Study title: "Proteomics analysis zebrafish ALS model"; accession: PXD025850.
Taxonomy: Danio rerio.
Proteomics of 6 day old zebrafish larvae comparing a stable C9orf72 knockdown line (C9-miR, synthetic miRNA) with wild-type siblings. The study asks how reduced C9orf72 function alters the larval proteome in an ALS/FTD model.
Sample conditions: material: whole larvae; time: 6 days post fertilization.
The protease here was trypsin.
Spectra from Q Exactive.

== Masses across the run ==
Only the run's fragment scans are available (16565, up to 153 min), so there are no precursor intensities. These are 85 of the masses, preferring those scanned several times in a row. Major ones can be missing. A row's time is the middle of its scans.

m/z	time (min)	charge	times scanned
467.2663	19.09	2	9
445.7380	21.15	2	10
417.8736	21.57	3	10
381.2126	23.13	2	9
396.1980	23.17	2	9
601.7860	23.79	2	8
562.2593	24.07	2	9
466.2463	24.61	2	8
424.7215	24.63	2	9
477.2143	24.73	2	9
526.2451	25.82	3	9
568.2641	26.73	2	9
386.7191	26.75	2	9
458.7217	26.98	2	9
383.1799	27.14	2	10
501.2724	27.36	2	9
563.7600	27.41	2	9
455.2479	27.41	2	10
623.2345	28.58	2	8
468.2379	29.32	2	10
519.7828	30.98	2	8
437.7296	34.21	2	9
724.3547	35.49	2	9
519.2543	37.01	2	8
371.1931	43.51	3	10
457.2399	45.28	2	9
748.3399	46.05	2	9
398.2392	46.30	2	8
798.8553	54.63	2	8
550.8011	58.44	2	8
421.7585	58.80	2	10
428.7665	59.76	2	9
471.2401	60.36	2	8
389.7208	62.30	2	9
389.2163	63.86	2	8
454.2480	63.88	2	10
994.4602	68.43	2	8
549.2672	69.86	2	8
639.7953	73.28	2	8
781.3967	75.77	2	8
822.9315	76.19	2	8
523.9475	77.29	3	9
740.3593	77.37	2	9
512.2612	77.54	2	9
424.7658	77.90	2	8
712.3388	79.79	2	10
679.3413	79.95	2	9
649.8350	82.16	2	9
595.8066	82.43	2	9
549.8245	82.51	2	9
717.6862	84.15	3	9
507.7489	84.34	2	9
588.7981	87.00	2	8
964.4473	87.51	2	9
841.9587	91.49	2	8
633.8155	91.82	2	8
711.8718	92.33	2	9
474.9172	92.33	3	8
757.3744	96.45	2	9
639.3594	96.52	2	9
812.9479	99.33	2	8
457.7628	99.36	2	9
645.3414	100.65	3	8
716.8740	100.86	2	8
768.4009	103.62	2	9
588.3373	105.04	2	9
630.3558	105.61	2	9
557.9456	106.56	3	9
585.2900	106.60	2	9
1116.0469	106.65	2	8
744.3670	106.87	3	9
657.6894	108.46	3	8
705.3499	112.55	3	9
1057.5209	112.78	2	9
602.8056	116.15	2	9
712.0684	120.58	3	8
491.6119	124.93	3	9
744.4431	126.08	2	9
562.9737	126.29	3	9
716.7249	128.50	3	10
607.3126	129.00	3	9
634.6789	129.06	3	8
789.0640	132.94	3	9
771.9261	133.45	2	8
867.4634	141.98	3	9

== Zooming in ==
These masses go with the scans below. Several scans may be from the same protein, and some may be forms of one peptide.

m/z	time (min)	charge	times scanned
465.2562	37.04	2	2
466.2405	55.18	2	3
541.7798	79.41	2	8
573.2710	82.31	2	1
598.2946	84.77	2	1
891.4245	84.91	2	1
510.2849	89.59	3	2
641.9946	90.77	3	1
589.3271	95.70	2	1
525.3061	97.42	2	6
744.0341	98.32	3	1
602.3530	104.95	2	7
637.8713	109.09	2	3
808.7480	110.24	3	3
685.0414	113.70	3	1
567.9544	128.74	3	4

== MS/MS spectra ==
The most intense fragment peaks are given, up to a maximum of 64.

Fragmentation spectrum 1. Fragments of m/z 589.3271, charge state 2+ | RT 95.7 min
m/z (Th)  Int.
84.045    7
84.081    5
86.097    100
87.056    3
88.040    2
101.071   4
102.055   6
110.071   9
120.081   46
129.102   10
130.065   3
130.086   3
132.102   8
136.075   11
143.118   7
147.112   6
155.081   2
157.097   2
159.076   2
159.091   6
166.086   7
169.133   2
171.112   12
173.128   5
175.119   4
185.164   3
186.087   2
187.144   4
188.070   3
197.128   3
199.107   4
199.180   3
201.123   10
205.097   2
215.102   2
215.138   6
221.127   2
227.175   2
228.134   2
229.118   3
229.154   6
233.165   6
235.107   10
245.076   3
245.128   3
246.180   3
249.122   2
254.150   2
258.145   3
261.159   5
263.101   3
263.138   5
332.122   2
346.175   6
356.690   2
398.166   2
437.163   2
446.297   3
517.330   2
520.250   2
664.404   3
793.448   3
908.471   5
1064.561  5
Labelled peaks:
- 84.045: imm(E-18)
- 84.081: imm(K-17)
- 86.097: imm(L/I)
- 88.040: imm(D)
- 102.055: imm(E)
- 120.081: imm(F)
- 129.102: y1-18
- 130.086: y1-17
- 143.118: a2
- 147.112: y1
- 157.097: int. GV
- 159.076: int. AS
- 171.112: b2
- 173.128: int. SL-28
- 201.123: int. SL
- 215.102: int. VD
- 229.154: y2-17
- 245.076: int. DE
- 246.180: y2
- 446.297: y4
- 517.330: y5
- 664.404: y6
- 793.448: y7
- 908.471: y8
- 1064.561: y10
Best hit: IGVDEFASLVK
ID confidence: 99%
Source protein: a variant or close relative of Parvalbumin-2 (pvalb2, Q9I8V0)

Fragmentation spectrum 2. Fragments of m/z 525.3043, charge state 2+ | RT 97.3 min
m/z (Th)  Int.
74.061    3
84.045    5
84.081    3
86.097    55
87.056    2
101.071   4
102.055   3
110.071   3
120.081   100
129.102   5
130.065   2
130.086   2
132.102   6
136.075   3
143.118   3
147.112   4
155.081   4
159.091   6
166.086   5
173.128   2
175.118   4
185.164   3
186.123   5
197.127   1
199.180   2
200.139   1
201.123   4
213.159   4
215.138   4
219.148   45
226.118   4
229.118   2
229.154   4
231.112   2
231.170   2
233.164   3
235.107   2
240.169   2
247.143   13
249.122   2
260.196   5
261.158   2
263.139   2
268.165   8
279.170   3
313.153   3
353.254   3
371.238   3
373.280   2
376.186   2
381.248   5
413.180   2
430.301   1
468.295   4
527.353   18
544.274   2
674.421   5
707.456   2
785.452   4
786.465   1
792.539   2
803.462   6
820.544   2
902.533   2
Labelled peaks:
- 84.045: imm(E-18)
- 84.081: imm(K-17)
- 86.097: imm(L/I)
- 102.055: imm(E)
- 120.081: imm(F)
- 129.102: y1-18
- 130.086: y1-17
- 147.112: y1
- 155.081: int. PG
- 201.123: int. VE-28
- 219.148: a2
- 229.118: int. VE
- 247.143: b2
- 260.196: y2
- 268.165: int. PGL
- 373.280: y3
- 376.186: b3
- 381.248: int. PGLL
- 430.301: y4
- 527.353: y5
- 674.421: y6
- 785.452: y7-18
- 803.462: y7
- 902.533: y8
Best hit: FVEFPGLLK
ID confidence: 99%
Source protein: Fish-egg lectin-like isoform X1 (si:ch211-251f6.6, F1QNU7)

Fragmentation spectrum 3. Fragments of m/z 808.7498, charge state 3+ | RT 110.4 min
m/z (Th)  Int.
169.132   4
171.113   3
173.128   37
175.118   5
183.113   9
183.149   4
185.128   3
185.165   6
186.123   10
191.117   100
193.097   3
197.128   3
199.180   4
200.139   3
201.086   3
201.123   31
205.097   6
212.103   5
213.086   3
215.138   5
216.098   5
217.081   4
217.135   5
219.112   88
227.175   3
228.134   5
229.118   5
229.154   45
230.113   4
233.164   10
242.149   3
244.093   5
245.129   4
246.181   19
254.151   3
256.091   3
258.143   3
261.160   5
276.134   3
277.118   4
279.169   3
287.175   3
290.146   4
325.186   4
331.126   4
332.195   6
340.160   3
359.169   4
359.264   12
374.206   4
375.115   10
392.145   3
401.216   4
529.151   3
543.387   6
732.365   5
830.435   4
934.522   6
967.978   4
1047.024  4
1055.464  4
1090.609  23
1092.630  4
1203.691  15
Labelled peaks:
- 171.113: int. IG
- 173.128: int. LS-28
- 183.113: int. LS-18
- 185.128: int. AL
- 186.123: int. GK
- 191.117: a2
- 199.180: int. LL-28
- 201.123: int. LS
- 216.098: int. SAG
- 219.112: b2
- 227.175: int. LL
- 229.154: y2-17
- 233.164: int. FL-28
- 244.093: int. AGD
- 246.181: y2
- 261.160: int. FL
- 277.118: int. EF
- 331.126: int. SAGD
- 332.195: b3
- 359.264: y3
- 375.115: int. GDSD
- 392.145: int. DEF
- 401.216: b4-18
- 543.387: y5
- 934.522: y8
- 967.978: y19^2+
- 1047.024: y21^2+
- 1090.609: y10
- 1203.691: y11
Best hit: AFLSAGDSDGDGKIGVDEFALLVK
ID confidence: 90%
Source protein: Parvalbumin-2 (pvalb2, Q9I8V0)

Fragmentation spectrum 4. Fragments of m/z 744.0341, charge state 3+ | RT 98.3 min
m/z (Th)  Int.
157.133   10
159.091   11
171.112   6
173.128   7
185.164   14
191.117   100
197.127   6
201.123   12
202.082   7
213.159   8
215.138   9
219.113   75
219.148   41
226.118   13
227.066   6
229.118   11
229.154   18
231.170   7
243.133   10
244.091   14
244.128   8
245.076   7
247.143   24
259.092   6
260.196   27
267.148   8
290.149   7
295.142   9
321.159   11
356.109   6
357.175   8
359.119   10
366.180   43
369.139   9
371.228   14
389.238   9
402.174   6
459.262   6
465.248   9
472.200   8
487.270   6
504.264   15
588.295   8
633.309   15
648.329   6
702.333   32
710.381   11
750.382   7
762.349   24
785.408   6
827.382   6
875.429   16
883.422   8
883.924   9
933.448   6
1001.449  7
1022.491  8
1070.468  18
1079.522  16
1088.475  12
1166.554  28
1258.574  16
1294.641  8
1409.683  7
Labelled peaks:
- 185.164: int. VI-28
- 191.117: a2
- 201.123: int. ID-28
- 213.159: int. VI
- 215.138: int. IE-28
- 219.113: b2
- 219.148: int. FV-28
- 227.066: int. ED-18
- 229.118: int. ID
- 243.133: int. IE
- 244.091: int. DQ
- 244.128: int. DK
- 245.076: int. ED
- 247.143: int. FV
- 259.092: int. EE
- 260.196: y2
- 267.148: int. FF-28
- 295.142: int. FF
- 357.175: int. IDQ
- 359.119: int. DQD
- 366.180: b3
- 371.228: y3-18
- 389.238: y3
- 465.248: b4
- 472.200: int. IDQD
- 504.264: y4
- 633.309: y5
- 762.349: y6
- 875.429: y7
- 883.422: y15^2+
- 883.924: y15^2+ iso1
- 1079.522: y9
- 1166.554: y10
- 1294.641: y11
- 1409.683: y12
Best hit: AFFVIDQDKSGFIEEDELK
ID confidence: 99%
Source protein: Parvalbumin-2 (pvalb2, Q9I8V0)

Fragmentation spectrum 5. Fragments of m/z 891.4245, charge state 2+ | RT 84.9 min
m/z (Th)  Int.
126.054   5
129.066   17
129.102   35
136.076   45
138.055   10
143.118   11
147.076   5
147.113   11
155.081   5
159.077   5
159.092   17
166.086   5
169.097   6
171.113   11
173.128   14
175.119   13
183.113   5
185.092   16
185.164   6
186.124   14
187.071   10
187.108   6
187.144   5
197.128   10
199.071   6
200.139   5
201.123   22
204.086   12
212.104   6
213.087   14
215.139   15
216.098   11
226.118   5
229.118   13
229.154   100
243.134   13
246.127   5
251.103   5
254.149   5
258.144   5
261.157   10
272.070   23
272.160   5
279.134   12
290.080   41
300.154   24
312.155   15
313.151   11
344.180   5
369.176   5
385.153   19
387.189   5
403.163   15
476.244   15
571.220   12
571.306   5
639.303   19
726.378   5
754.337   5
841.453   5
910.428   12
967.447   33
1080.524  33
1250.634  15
Labelled peaks:
- 129.102: y1-18
- 136.076: imm(Y)
- 147.113: y1
- 261.157: y2
- 272.070: b2-18
- 290.080: b2
- 300.154: int. IEG
- 385.153: b3-18
- 403.163: b3
- 476.244: y4
- 571.220: b5-18
- 639.303: y5
- 754.337: y6
- 910.428: y8
- 967.447: y9
- 1080.524: y10
- 1250.634: y12
Best hit: EC[Carbamidomethyl]IEGIIGGVDYSQNK
ID confidence: 99%
Source protein: Dynein light chain Tctex-type 1 (dynlt3, Q6TGT3)

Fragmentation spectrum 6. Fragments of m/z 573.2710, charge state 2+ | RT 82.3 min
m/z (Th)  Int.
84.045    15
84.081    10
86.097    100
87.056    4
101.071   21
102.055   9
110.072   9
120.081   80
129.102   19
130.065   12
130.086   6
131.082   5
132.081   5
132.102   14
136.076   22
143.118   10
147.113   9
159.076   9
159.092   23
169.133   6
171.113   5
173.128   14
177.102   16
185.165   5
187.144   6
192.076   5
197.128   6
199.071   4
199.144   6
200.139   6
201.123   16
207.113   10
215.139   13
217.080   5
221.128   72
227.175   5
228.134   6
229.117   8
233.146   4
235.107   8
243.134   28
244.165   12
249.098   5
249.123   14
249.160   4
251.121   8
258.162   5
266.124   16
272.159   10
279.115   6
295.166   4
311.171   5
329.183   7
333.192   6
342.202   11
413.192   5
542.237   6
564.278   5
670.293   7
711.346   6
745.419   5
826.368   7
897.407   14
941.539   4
Labelled peaks:
- 84.081: imm(K-17)
- 120.081: imm(F)
- 129.102: y1-18
- 130.086: y1-17
- 147.113: y1
- 159.092: imm(W)
- 221.128: a2
- 249.123: b2
- 333.192: y2
- 564.278: y5
- 711.346: y6
- 826.368: y7
- 897.407: y8
Best hit: TFADFSGSWK
ID confidence: 90%
Source protein: Crabp2b protein (crabp2b, A4VCG2)

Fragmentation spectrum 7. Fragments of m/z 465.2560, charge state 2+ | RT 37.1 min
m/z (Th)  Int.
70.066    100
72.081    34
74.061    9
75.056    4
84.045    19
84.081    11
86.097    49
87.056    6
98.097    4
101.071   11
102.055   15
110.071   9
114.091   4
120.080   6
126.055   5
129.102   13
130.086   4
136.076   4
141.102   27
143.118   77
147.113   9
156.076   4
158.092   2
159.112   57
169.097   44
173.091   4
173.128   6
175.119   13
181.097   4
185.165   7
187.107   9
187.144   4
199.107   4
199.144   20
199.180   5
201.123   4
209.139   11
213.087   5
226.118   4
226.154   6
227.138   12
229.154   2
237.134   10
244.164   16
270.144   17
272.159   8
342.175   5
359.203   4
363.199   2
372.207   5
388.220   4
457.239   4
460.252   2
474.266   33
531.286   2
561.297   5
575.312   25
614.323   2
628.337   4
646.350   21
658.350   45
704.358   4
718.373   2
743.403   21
Labelled peaks:
- 70.066: imm(P)
- 72.081: imm(V)
- 74.061: imm(T)
- 158.092: y1-17
- 159.112: a2
- 169.097: b2-18
- 173.091: int. AT
- 175.119: y1
- 181.097: int. TP-18
- 187.107: b2
- 199.107: int. TP
- 270.144: int. PAT
- 359.203: y3-18
- 363.199: y7-18^2+
- 372.207: y7^2+
- 457.239: y4-17
- 474.266: y4
- 575.312: y5
- 628.337: y6-18
- 646.350: y6
- 743.403: y7
Best hit: SVPATPTTR
ID confidence: 99%
Source protein: Dihydropyrimidinase-related protein 4 isoform X1 (dpysl4, A0A8M9Q8F2)

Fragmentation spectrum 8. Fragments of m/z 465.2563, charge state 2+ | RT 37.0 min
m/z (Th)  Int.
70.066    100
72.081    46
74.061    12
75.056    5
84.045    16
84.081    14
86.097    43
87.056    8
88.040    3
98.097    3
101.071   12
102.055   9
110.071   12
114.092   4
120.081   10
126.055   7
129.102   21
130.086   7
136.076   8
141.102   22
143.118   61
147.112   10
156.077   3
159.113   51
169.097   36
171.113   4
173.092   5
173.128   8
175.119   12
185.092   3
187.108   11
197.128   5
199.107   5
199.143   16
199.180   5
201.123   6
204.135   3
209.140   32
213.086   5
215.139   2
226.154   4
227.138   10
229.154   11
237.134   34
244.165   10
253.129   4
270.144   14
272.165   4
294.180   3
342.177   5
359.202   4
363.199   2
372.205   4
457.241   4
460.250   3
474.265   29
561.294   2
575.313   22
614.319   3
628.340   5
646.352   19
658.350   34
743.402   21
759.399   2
Same precursor as scan 7 and at about the same time. Shared peaks include that scan's b2, y1, y4, y5, y6, y7 and y7^2+.
Labelled peaks:
- 70.066: imm(P)
- 72.081: imm(V)
- 74.061: imm(T)
- 159.113: a2
- 169.097: b2-18
- 171.113: int. TP-28
- 173.092: int. AT
- 175.119: y1
- 187.108: b2
- 197.128: int. VP
- 199.107: int. TP
- 270.144: int. PAT
- 359.202: y3-18
- 363.199: y7-18^2+
- 372.205: y7^2+
- 457.241: y4-17
- 474.265: y4
- 575.313: y5
- 628.340: y6-18
- 646.352: y6
- 743.402: y7
Best hit: SVPATPTTR
ID confidence: 99%
Source protein: Dihydropyrimidinase-related protein 4 isoform X1 (dpysl4, A0A8M9Q8F2)

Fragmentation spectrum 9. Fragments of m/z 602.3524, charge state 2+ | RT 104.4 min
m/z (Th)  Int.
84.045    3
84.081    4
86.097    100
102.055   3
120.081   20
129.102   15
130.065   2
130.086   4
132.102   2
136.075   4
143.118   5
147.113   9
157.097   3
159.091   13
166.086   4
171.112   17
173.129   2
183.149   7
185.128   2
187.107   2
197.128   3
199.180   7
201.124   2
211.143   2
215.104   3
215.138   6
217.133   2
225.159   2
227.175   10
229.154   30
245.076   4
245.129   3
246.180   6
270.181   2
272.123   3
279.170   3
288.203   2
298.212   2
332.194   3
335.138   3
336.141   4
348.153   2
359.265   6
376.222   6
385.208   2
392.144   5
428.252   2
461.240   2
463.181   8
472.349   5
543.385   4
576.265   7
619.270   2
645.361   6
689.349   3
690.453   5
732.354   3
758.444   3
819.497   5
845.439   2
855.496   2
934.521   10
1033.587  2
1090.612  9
Relative to scan 3, this peptide measures about 1220.54 Da lighter. Recurring here: scan 3's y2, y3, y5, y8 and y10.
Labelled peaks:
- 84.045: imm(E-18)
- 84.081: imm(K-17)
- 86.097: imm(L/I)
- 102.055: imm(E)
- 120.081: imm(F)
- 129.102: y1-18
- 130.086: y1-17
- 143.118: a2
- 147.113: y1
- 157.097: int. GV
- 171.112: b2
- 185.128: int. AL
- 187.107: int. VD-28
- 199.180: int. LL-28
- 215.104: int. VD
- 227.175: int. LL
- 229.154: y2-17
- 245.076: int. DE
- 246.180: y2
- 270.181: b3
- 272.123: int. GVD
- 298.212: int. ALL
- 332.194: int. FAL
- 348.153: int. EFA
- 359.265: y3
- 385.208: b4
- 392.144: int. DEF
- 461.240: int. EFAL
- 463.181: int. DEFA
- 472.349: y4
- 543.385: y5
- 690.453: y6
- 732.354: b7
- 819.497: y7
- 845.439: b8
- 934.521: y8
- 1033.587: y9
- 1090.612: y10
Best hit: IGVDEFALLVK
ID confidence: 99%
Source protein: Parvalbumin-2 (pvalb2, Q9I8V0)

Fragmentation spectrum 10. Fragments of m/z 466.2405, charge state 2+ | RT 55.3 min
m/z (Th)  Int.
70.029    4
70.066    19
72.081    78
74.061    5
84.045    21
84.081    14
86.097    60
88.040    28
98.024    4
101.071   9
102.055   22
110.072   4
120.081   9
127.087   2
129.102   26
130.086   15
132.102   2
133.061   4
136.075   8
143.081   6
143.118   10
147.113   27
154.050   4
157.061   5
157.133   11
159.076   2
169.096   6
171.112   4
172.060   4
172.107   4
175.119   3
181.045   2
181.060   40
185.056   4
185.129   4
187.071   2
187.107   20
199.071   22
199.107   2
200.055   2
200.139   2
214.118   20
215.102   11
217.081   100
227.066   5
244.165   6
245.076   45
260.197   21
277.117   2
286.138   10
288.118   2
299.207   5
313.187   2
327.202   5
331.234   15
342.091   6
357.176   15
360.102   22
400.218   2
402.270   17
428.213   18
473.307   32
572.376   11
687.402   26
Labelled peaks:
- 72.081: imm(V)
- 84.045: imm(E-18)
- 84.081: imm(K-17)
- 86.097: imm(L/I)
- 88.040: a1
- 102.055: imm(E)
- 129.102: y1-18
- 130.086: y1-17
- 143.081: int. AA
- 143.118: int. VA-28
- 147.113: y1
- 157.133: int. AL-28
- 171.112: int. VA
- 185.129: int. AL
- 187.107: int. DV-28
- 214.118: int. AAA
- 215.102: int. DV
- 217.081: a2
- 227.066: b2-18
- 245.076: b2
- 260.197: y2
- 286.138: int. DVA
- 313.187: int. VAAA
- 327.202: int. AAAL
- 331.234: y3
- 342.091: b3-18
- 357.176: int. DVAA
- 360.102: b3
- 402.270: y4
- 473.307: y5
- 572.376: y6
- 687.402: y7
Best hit: DEDVAAALK
ID confidence: 99%
Source protein: Parvalbumin-2 (pvalb2, Q9I8V0)

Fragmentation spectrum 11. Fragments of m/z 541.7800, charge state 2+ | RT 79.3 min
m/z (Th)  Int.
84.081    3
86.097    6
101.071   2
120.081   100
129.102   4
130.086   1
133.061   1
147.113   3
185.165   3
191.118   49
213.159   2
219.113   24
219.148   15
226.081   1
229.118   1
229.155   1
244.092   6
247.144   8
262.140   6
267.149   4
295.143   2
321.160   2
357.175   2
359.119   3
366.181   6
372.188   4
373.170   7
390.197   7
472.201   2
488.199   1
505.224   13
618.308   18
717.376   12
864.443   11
Labelled peaks:
- 84.081: imm(K-17)
- 86.097: imm(L/I)
- 101.071: imm(Q)
- 120.081: imm(F)
- 129.102: y1-18
- 130.086: y1-17
- 147.113: y1
- 185.165: int. VI-28
- 191.118: a2
- 213.159: int. VI
- 219.113: b2
- 219.148: int. FV-28
- 229.118: int. ID
- 244.092: int. DQ
- 247.144: int. FV
- 262.140: y2
- 267.149: int. FF-28
- 295.143: int. FF
- 357.175: int. IDQ
- 359.119: int. DQD
- 366.181: b3
- 372.188: y3-18
- 373.170: y3-17
- 390.197: y3
- 472.201: int. IDQD
- 488.199: y4-17
- 505.224: y4
- 618.308: y5
- 717.376: y6
- 864.443: y7
Best hit: AFFVIDQDK
ID confidence: 99%
Source protein: Parvalbumin-2 (pvalb2, Q9I8V0)

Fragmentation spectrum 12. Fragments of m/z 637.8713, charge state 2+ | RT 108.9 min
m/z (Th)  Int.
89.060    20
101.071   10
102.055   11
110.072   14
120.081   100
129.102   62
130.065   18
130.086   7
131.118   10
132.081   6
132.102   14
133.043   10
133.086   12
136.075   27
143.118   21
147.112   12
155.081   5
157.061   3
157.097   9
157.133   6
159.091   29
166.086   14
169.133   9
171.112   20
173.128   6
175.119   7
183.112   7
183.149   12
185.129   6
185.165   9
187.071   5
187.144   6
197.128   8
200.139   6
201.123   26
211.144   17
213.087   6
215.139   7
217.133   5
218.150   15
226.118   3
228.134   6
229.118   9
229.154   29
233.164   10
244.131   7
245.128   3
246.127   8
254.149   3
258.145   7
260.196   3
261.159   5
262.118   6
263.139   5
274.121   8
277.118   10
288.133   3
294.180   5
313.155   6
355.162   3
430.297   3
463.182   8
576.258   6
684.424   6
Compared with scan 9, this peptide measures about 71.04 Da heavier. Shared peaks include scan 9's b2. Shifted by that mass: scan 9's y1 to 218.150 (y2 here), y3 to 430.297 (y4 here).
Labelled peaks:
- 102.055: imm(E)
- 120.081: imm(F)
- 143.118: a2
- 171.112: b2
- 200.139: y2-18
- 201.123: y2-17
- 218.150: y2
- 430.297: y4
- 463.182: int. DEFA
Best hit: IGVDEFALLVKA
ID confidence: 90%
Source protein: Parvalbumin-2 (pvalb2, Q9I8V0)

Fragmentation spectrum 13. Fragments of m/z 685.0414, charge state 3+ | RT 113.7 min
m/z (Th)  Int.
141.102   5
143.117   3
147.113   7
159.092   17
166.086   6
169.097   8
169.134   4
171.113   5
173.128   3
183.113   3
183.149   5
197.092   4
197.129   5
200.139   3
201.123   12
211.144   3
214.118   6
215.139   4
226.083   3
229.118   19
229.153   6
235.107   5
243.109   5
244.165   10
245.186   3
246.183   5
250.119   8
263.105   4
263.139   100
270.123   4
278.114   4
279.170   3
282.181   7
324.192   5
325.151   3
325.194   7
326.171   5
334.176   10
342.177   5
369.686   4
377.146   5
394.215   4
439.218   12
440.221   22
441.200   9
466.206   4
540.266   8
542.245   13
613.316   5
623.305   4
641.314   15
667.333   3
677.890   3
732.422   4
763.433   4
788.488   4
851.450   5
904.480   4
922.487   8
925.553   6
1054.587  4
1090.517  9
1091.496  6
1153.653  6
Labelled peaks:
- 147.113: y1
- 159.092: imm(W)
- 197.092: b2-17
- 214.118: b2
- 229.153: y2-17
- 244.165: y4^2+
- 246.183: y2
- 325.151: b3-17
- 342.177: b3
- 763.433: y14^2+
- 788.488: y7
- 925.553: y8
- 1054.587: y9
- 1153.653: y10
Best hit: VNQWTASIVEHSLTQLVK
ID confidence: 99%
Source protein: Dynein light chain Tctex-type 1 (dynlt3, Q6TGT3)

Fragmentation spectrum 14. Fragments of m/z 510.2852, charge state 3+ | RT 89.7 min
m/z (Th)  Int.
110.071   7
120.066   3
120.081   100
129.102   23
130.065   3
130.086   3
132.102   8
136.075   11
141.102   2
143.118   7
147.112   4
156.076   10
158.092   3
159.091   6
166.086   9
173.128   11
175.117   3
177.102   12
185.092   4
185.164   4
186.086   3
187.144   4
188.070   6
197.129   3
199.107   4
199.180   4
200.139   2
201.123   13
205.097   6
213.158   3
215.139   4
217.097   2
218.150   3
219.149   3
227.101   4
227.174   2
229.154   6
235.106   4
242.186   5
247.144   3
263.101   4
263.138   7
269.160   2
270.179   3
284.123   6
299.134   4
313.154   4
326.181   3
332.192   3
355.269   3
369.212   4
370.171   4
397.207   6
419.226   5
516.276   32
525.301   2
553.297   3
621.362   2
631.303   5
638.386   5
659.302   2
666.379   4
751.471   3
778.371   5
Labelled peaks:
- 120.081: imm(F)
- 129.102: y1-18
- 130.086: y1-17
- 147.112: y1
- 158.092: int. NA-28
- 185.092: int. PS
- 186.086: int. NA
- 199.107: int. PE-28
- 200.139: y2-18
- 201.123: y2-17
- 218.150: y2
- 227.101: int. PE
- 235.106: int. FD-28
- 242.186: b2
- 263.101: int. FD
- 284.123: int. PEG
- 299.134: int. PSN
- 332.192: y3
- 355.269: b3
- 370.171: int. PSNA
- 397.207: int. IPEG
- 419.226: y4
- 516.276: y5
- 621.362: b6-17
- 631.303: y6
- 638.386: b6
- 659.302: int. PEGLFD
- 751.471: b7
- 778.371: y7
Best hit: LKIPEGLFDPSNAK
ID confidence: 99%
Source protein: Actin-like protein 6A (actl6a, A0A8M2BD91)

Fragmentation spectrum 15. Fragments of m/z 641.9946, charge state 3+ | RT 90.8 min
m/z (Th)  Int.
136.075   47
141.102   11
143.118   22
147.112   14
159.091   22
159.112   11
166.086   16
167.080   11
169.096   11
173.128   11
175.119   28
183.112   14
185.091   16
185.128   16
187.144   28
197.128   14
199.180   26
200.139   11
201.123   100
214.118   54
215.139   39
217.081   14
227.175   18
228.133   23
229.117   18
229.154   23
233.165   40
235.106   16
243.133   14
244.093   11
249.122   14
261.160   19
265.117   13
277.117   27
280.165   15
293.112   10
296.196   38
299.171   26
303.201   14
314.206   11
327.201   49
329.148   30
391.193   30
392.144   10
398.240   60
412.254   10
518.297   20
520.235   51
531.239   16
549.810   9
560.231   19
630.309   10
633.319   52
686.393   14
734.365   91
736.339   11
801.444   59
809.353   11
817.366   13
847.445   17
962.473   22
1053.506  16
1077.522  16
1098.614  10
Labelled peaks:
- 175.119: y1
- 233.165: a2
- 261.160: b2
- 299.171: b5-18^2+
- 391.193: y3
- 392.144: int. FED
- 518.297: b4
- 520.235: y4
- 560.231: int. PAFED
- 633.319: y5
- 686.393: b6
- 734.365: y6
- 847.445: y7
- 962.473: y8
- 1077.522: b9
Best hit: FLKEPAFEDITLESER
ID confidence: 99%
Source protein: Pre-mRNA-processing factor 40 homolog A (prpf40a, Q7ZUE4)

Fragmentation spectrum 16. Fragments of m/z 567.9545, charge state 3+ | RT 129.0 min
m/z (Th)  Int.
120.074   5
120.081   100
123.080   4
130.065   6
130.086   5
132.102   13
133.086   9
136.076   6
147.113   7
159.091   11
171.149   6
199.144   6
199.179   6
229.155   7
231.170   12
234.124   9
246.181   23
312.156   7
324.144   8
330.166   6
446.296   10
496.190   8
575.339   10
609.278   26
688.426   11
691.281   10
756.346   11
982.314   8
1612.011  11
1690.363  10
Labelled peaks:
- 120.081: imm(F)
- 130.086: y1-17
- 147.113: y1
- 159.091: imm(W)
- 229.155: y2-17
- 246.181: y2
- 312.156: int. LES-18
- 324.144: b2
- 330.166: int. LES
- 446.296: y4
- 496.190: b4
- 575.339: y5
- 609.278: b5
- 688.426: y6
- 756.346: b6
Best hit: WHDGLFEELESLVK
ID confidence: 99%
Source protein: Dihydropyrimidinase-related protein 4 isoform X1 (dpysl4, A0A8M9Q8F2)

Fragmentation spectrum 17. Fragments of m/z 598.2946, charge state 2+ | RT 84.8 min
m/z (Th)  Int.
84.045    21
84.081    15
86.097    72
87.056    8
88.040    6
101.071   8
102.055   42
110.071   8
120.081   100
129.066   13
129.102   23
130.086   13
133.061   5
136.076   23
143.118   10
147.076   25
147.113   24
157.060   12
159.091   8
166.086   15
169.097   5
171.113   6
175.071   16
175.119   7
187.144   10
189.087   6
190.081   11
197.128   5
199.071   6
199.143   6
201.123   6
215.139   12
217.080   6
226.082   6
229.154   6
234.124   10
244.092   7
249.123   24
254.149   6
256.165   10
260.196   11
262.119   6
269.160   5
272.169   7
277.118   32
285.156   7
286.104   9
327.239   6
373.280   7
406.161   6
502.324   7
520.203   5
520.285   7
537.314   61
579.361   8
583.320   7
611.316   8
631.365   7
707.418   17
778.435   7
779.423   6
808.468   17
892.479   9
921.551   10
Labelled peaks:
- 84.045: imm(E-18)
- 84.081: imm(K-17)
- 86.097: imm(L/I)
- 87.056: imm(N)
- 102.055: imm(E)
- 120.081: imm(F)
- 129.102: y1-18
- 130.086: y1-17
- 147.076: a2
- 147.113: y1
- 157.060: b2-18
- 175.071: b2
- 260.196: y2
- 286.104: b3-18
- 373.280: y3
- 406.161: int. FEE
- 502.324: y4
- 520.203: int. ENFE
- 631.365: y5
- 778.435: y6
- 892.479: y7
Best hit: SSENFEELLK
ID confidence: 99%
Source protein: Crabp2b protein (crabp2b, A4VCG2)

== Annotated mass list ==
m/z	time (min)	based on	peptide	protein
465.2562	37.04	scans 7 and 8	SVPATPTTR	dpysl4
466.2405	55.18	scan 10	DEDVAAALK	pvalb2
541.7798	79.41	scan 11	AFFVIDQDK	pvalb2
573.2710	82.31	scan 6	TFADFSGSWK	crabp2b
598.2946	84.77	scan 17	SSENFEELLK	crabp2b
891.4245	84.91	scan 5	EC[Carbamidomethyl]IEGIIGGVDYSQNK	dynlt3
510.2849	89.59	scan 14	LKIPEGLFDPSNAK	actl6a
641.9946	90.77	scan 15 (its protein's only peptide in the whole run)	FLKEPAFEDITLESER	prpf40a (rests on one peptide)
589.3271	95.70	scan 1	IGVDEFASLVK	a variant or close relative of pvalb2
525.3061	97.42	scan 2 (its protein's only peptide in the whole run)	FVEFPGLLK	si:ch211-251f6.6 (rests on one peptide)
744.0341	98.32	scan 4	AFFVIDQDKSGFIEEDELK	pvalb2
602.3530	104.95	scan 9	IGVDEFALLVK	pvalb2
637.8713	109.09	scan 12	IGVDEFALLVKA	pvalb2
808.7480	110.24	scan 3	AFLSAGDSDGDGKIGVDEFALLVK	pvalb2
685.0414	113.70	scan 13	VNQWTASIVEHSLTQLVK	dynlt3
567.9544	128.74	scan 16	WHDGLFEELESLVK	dpysl4

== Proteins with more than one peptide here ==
- Scans 1, 3, 4, 9, 10, 11 and 12: 7 peptides of Parvalbumin-2 (pvalb2, Q9I8V0) or of its close relatives.
- Scans 5 and 13: 2 peptides of Dynein light chain Tctex-type 1 (dynlt3, Q6TGT3). These scans cover residues 23-56 of its 115 residues.
- Scans 6 and 17: 2 peptides of Crabp2b protein (crabp2b, A4VCG2). These scans cover residues 8-17 and 20-29 of its 146 residues.
- Scans 7, 8 and 16: 2 peptides of Dihydropyrimidinase-related protein 4 isoform X1 (dpysl4, A0A8M9Q8F2). These scans cover residues 245-258 and 613-621 of its 675 residues.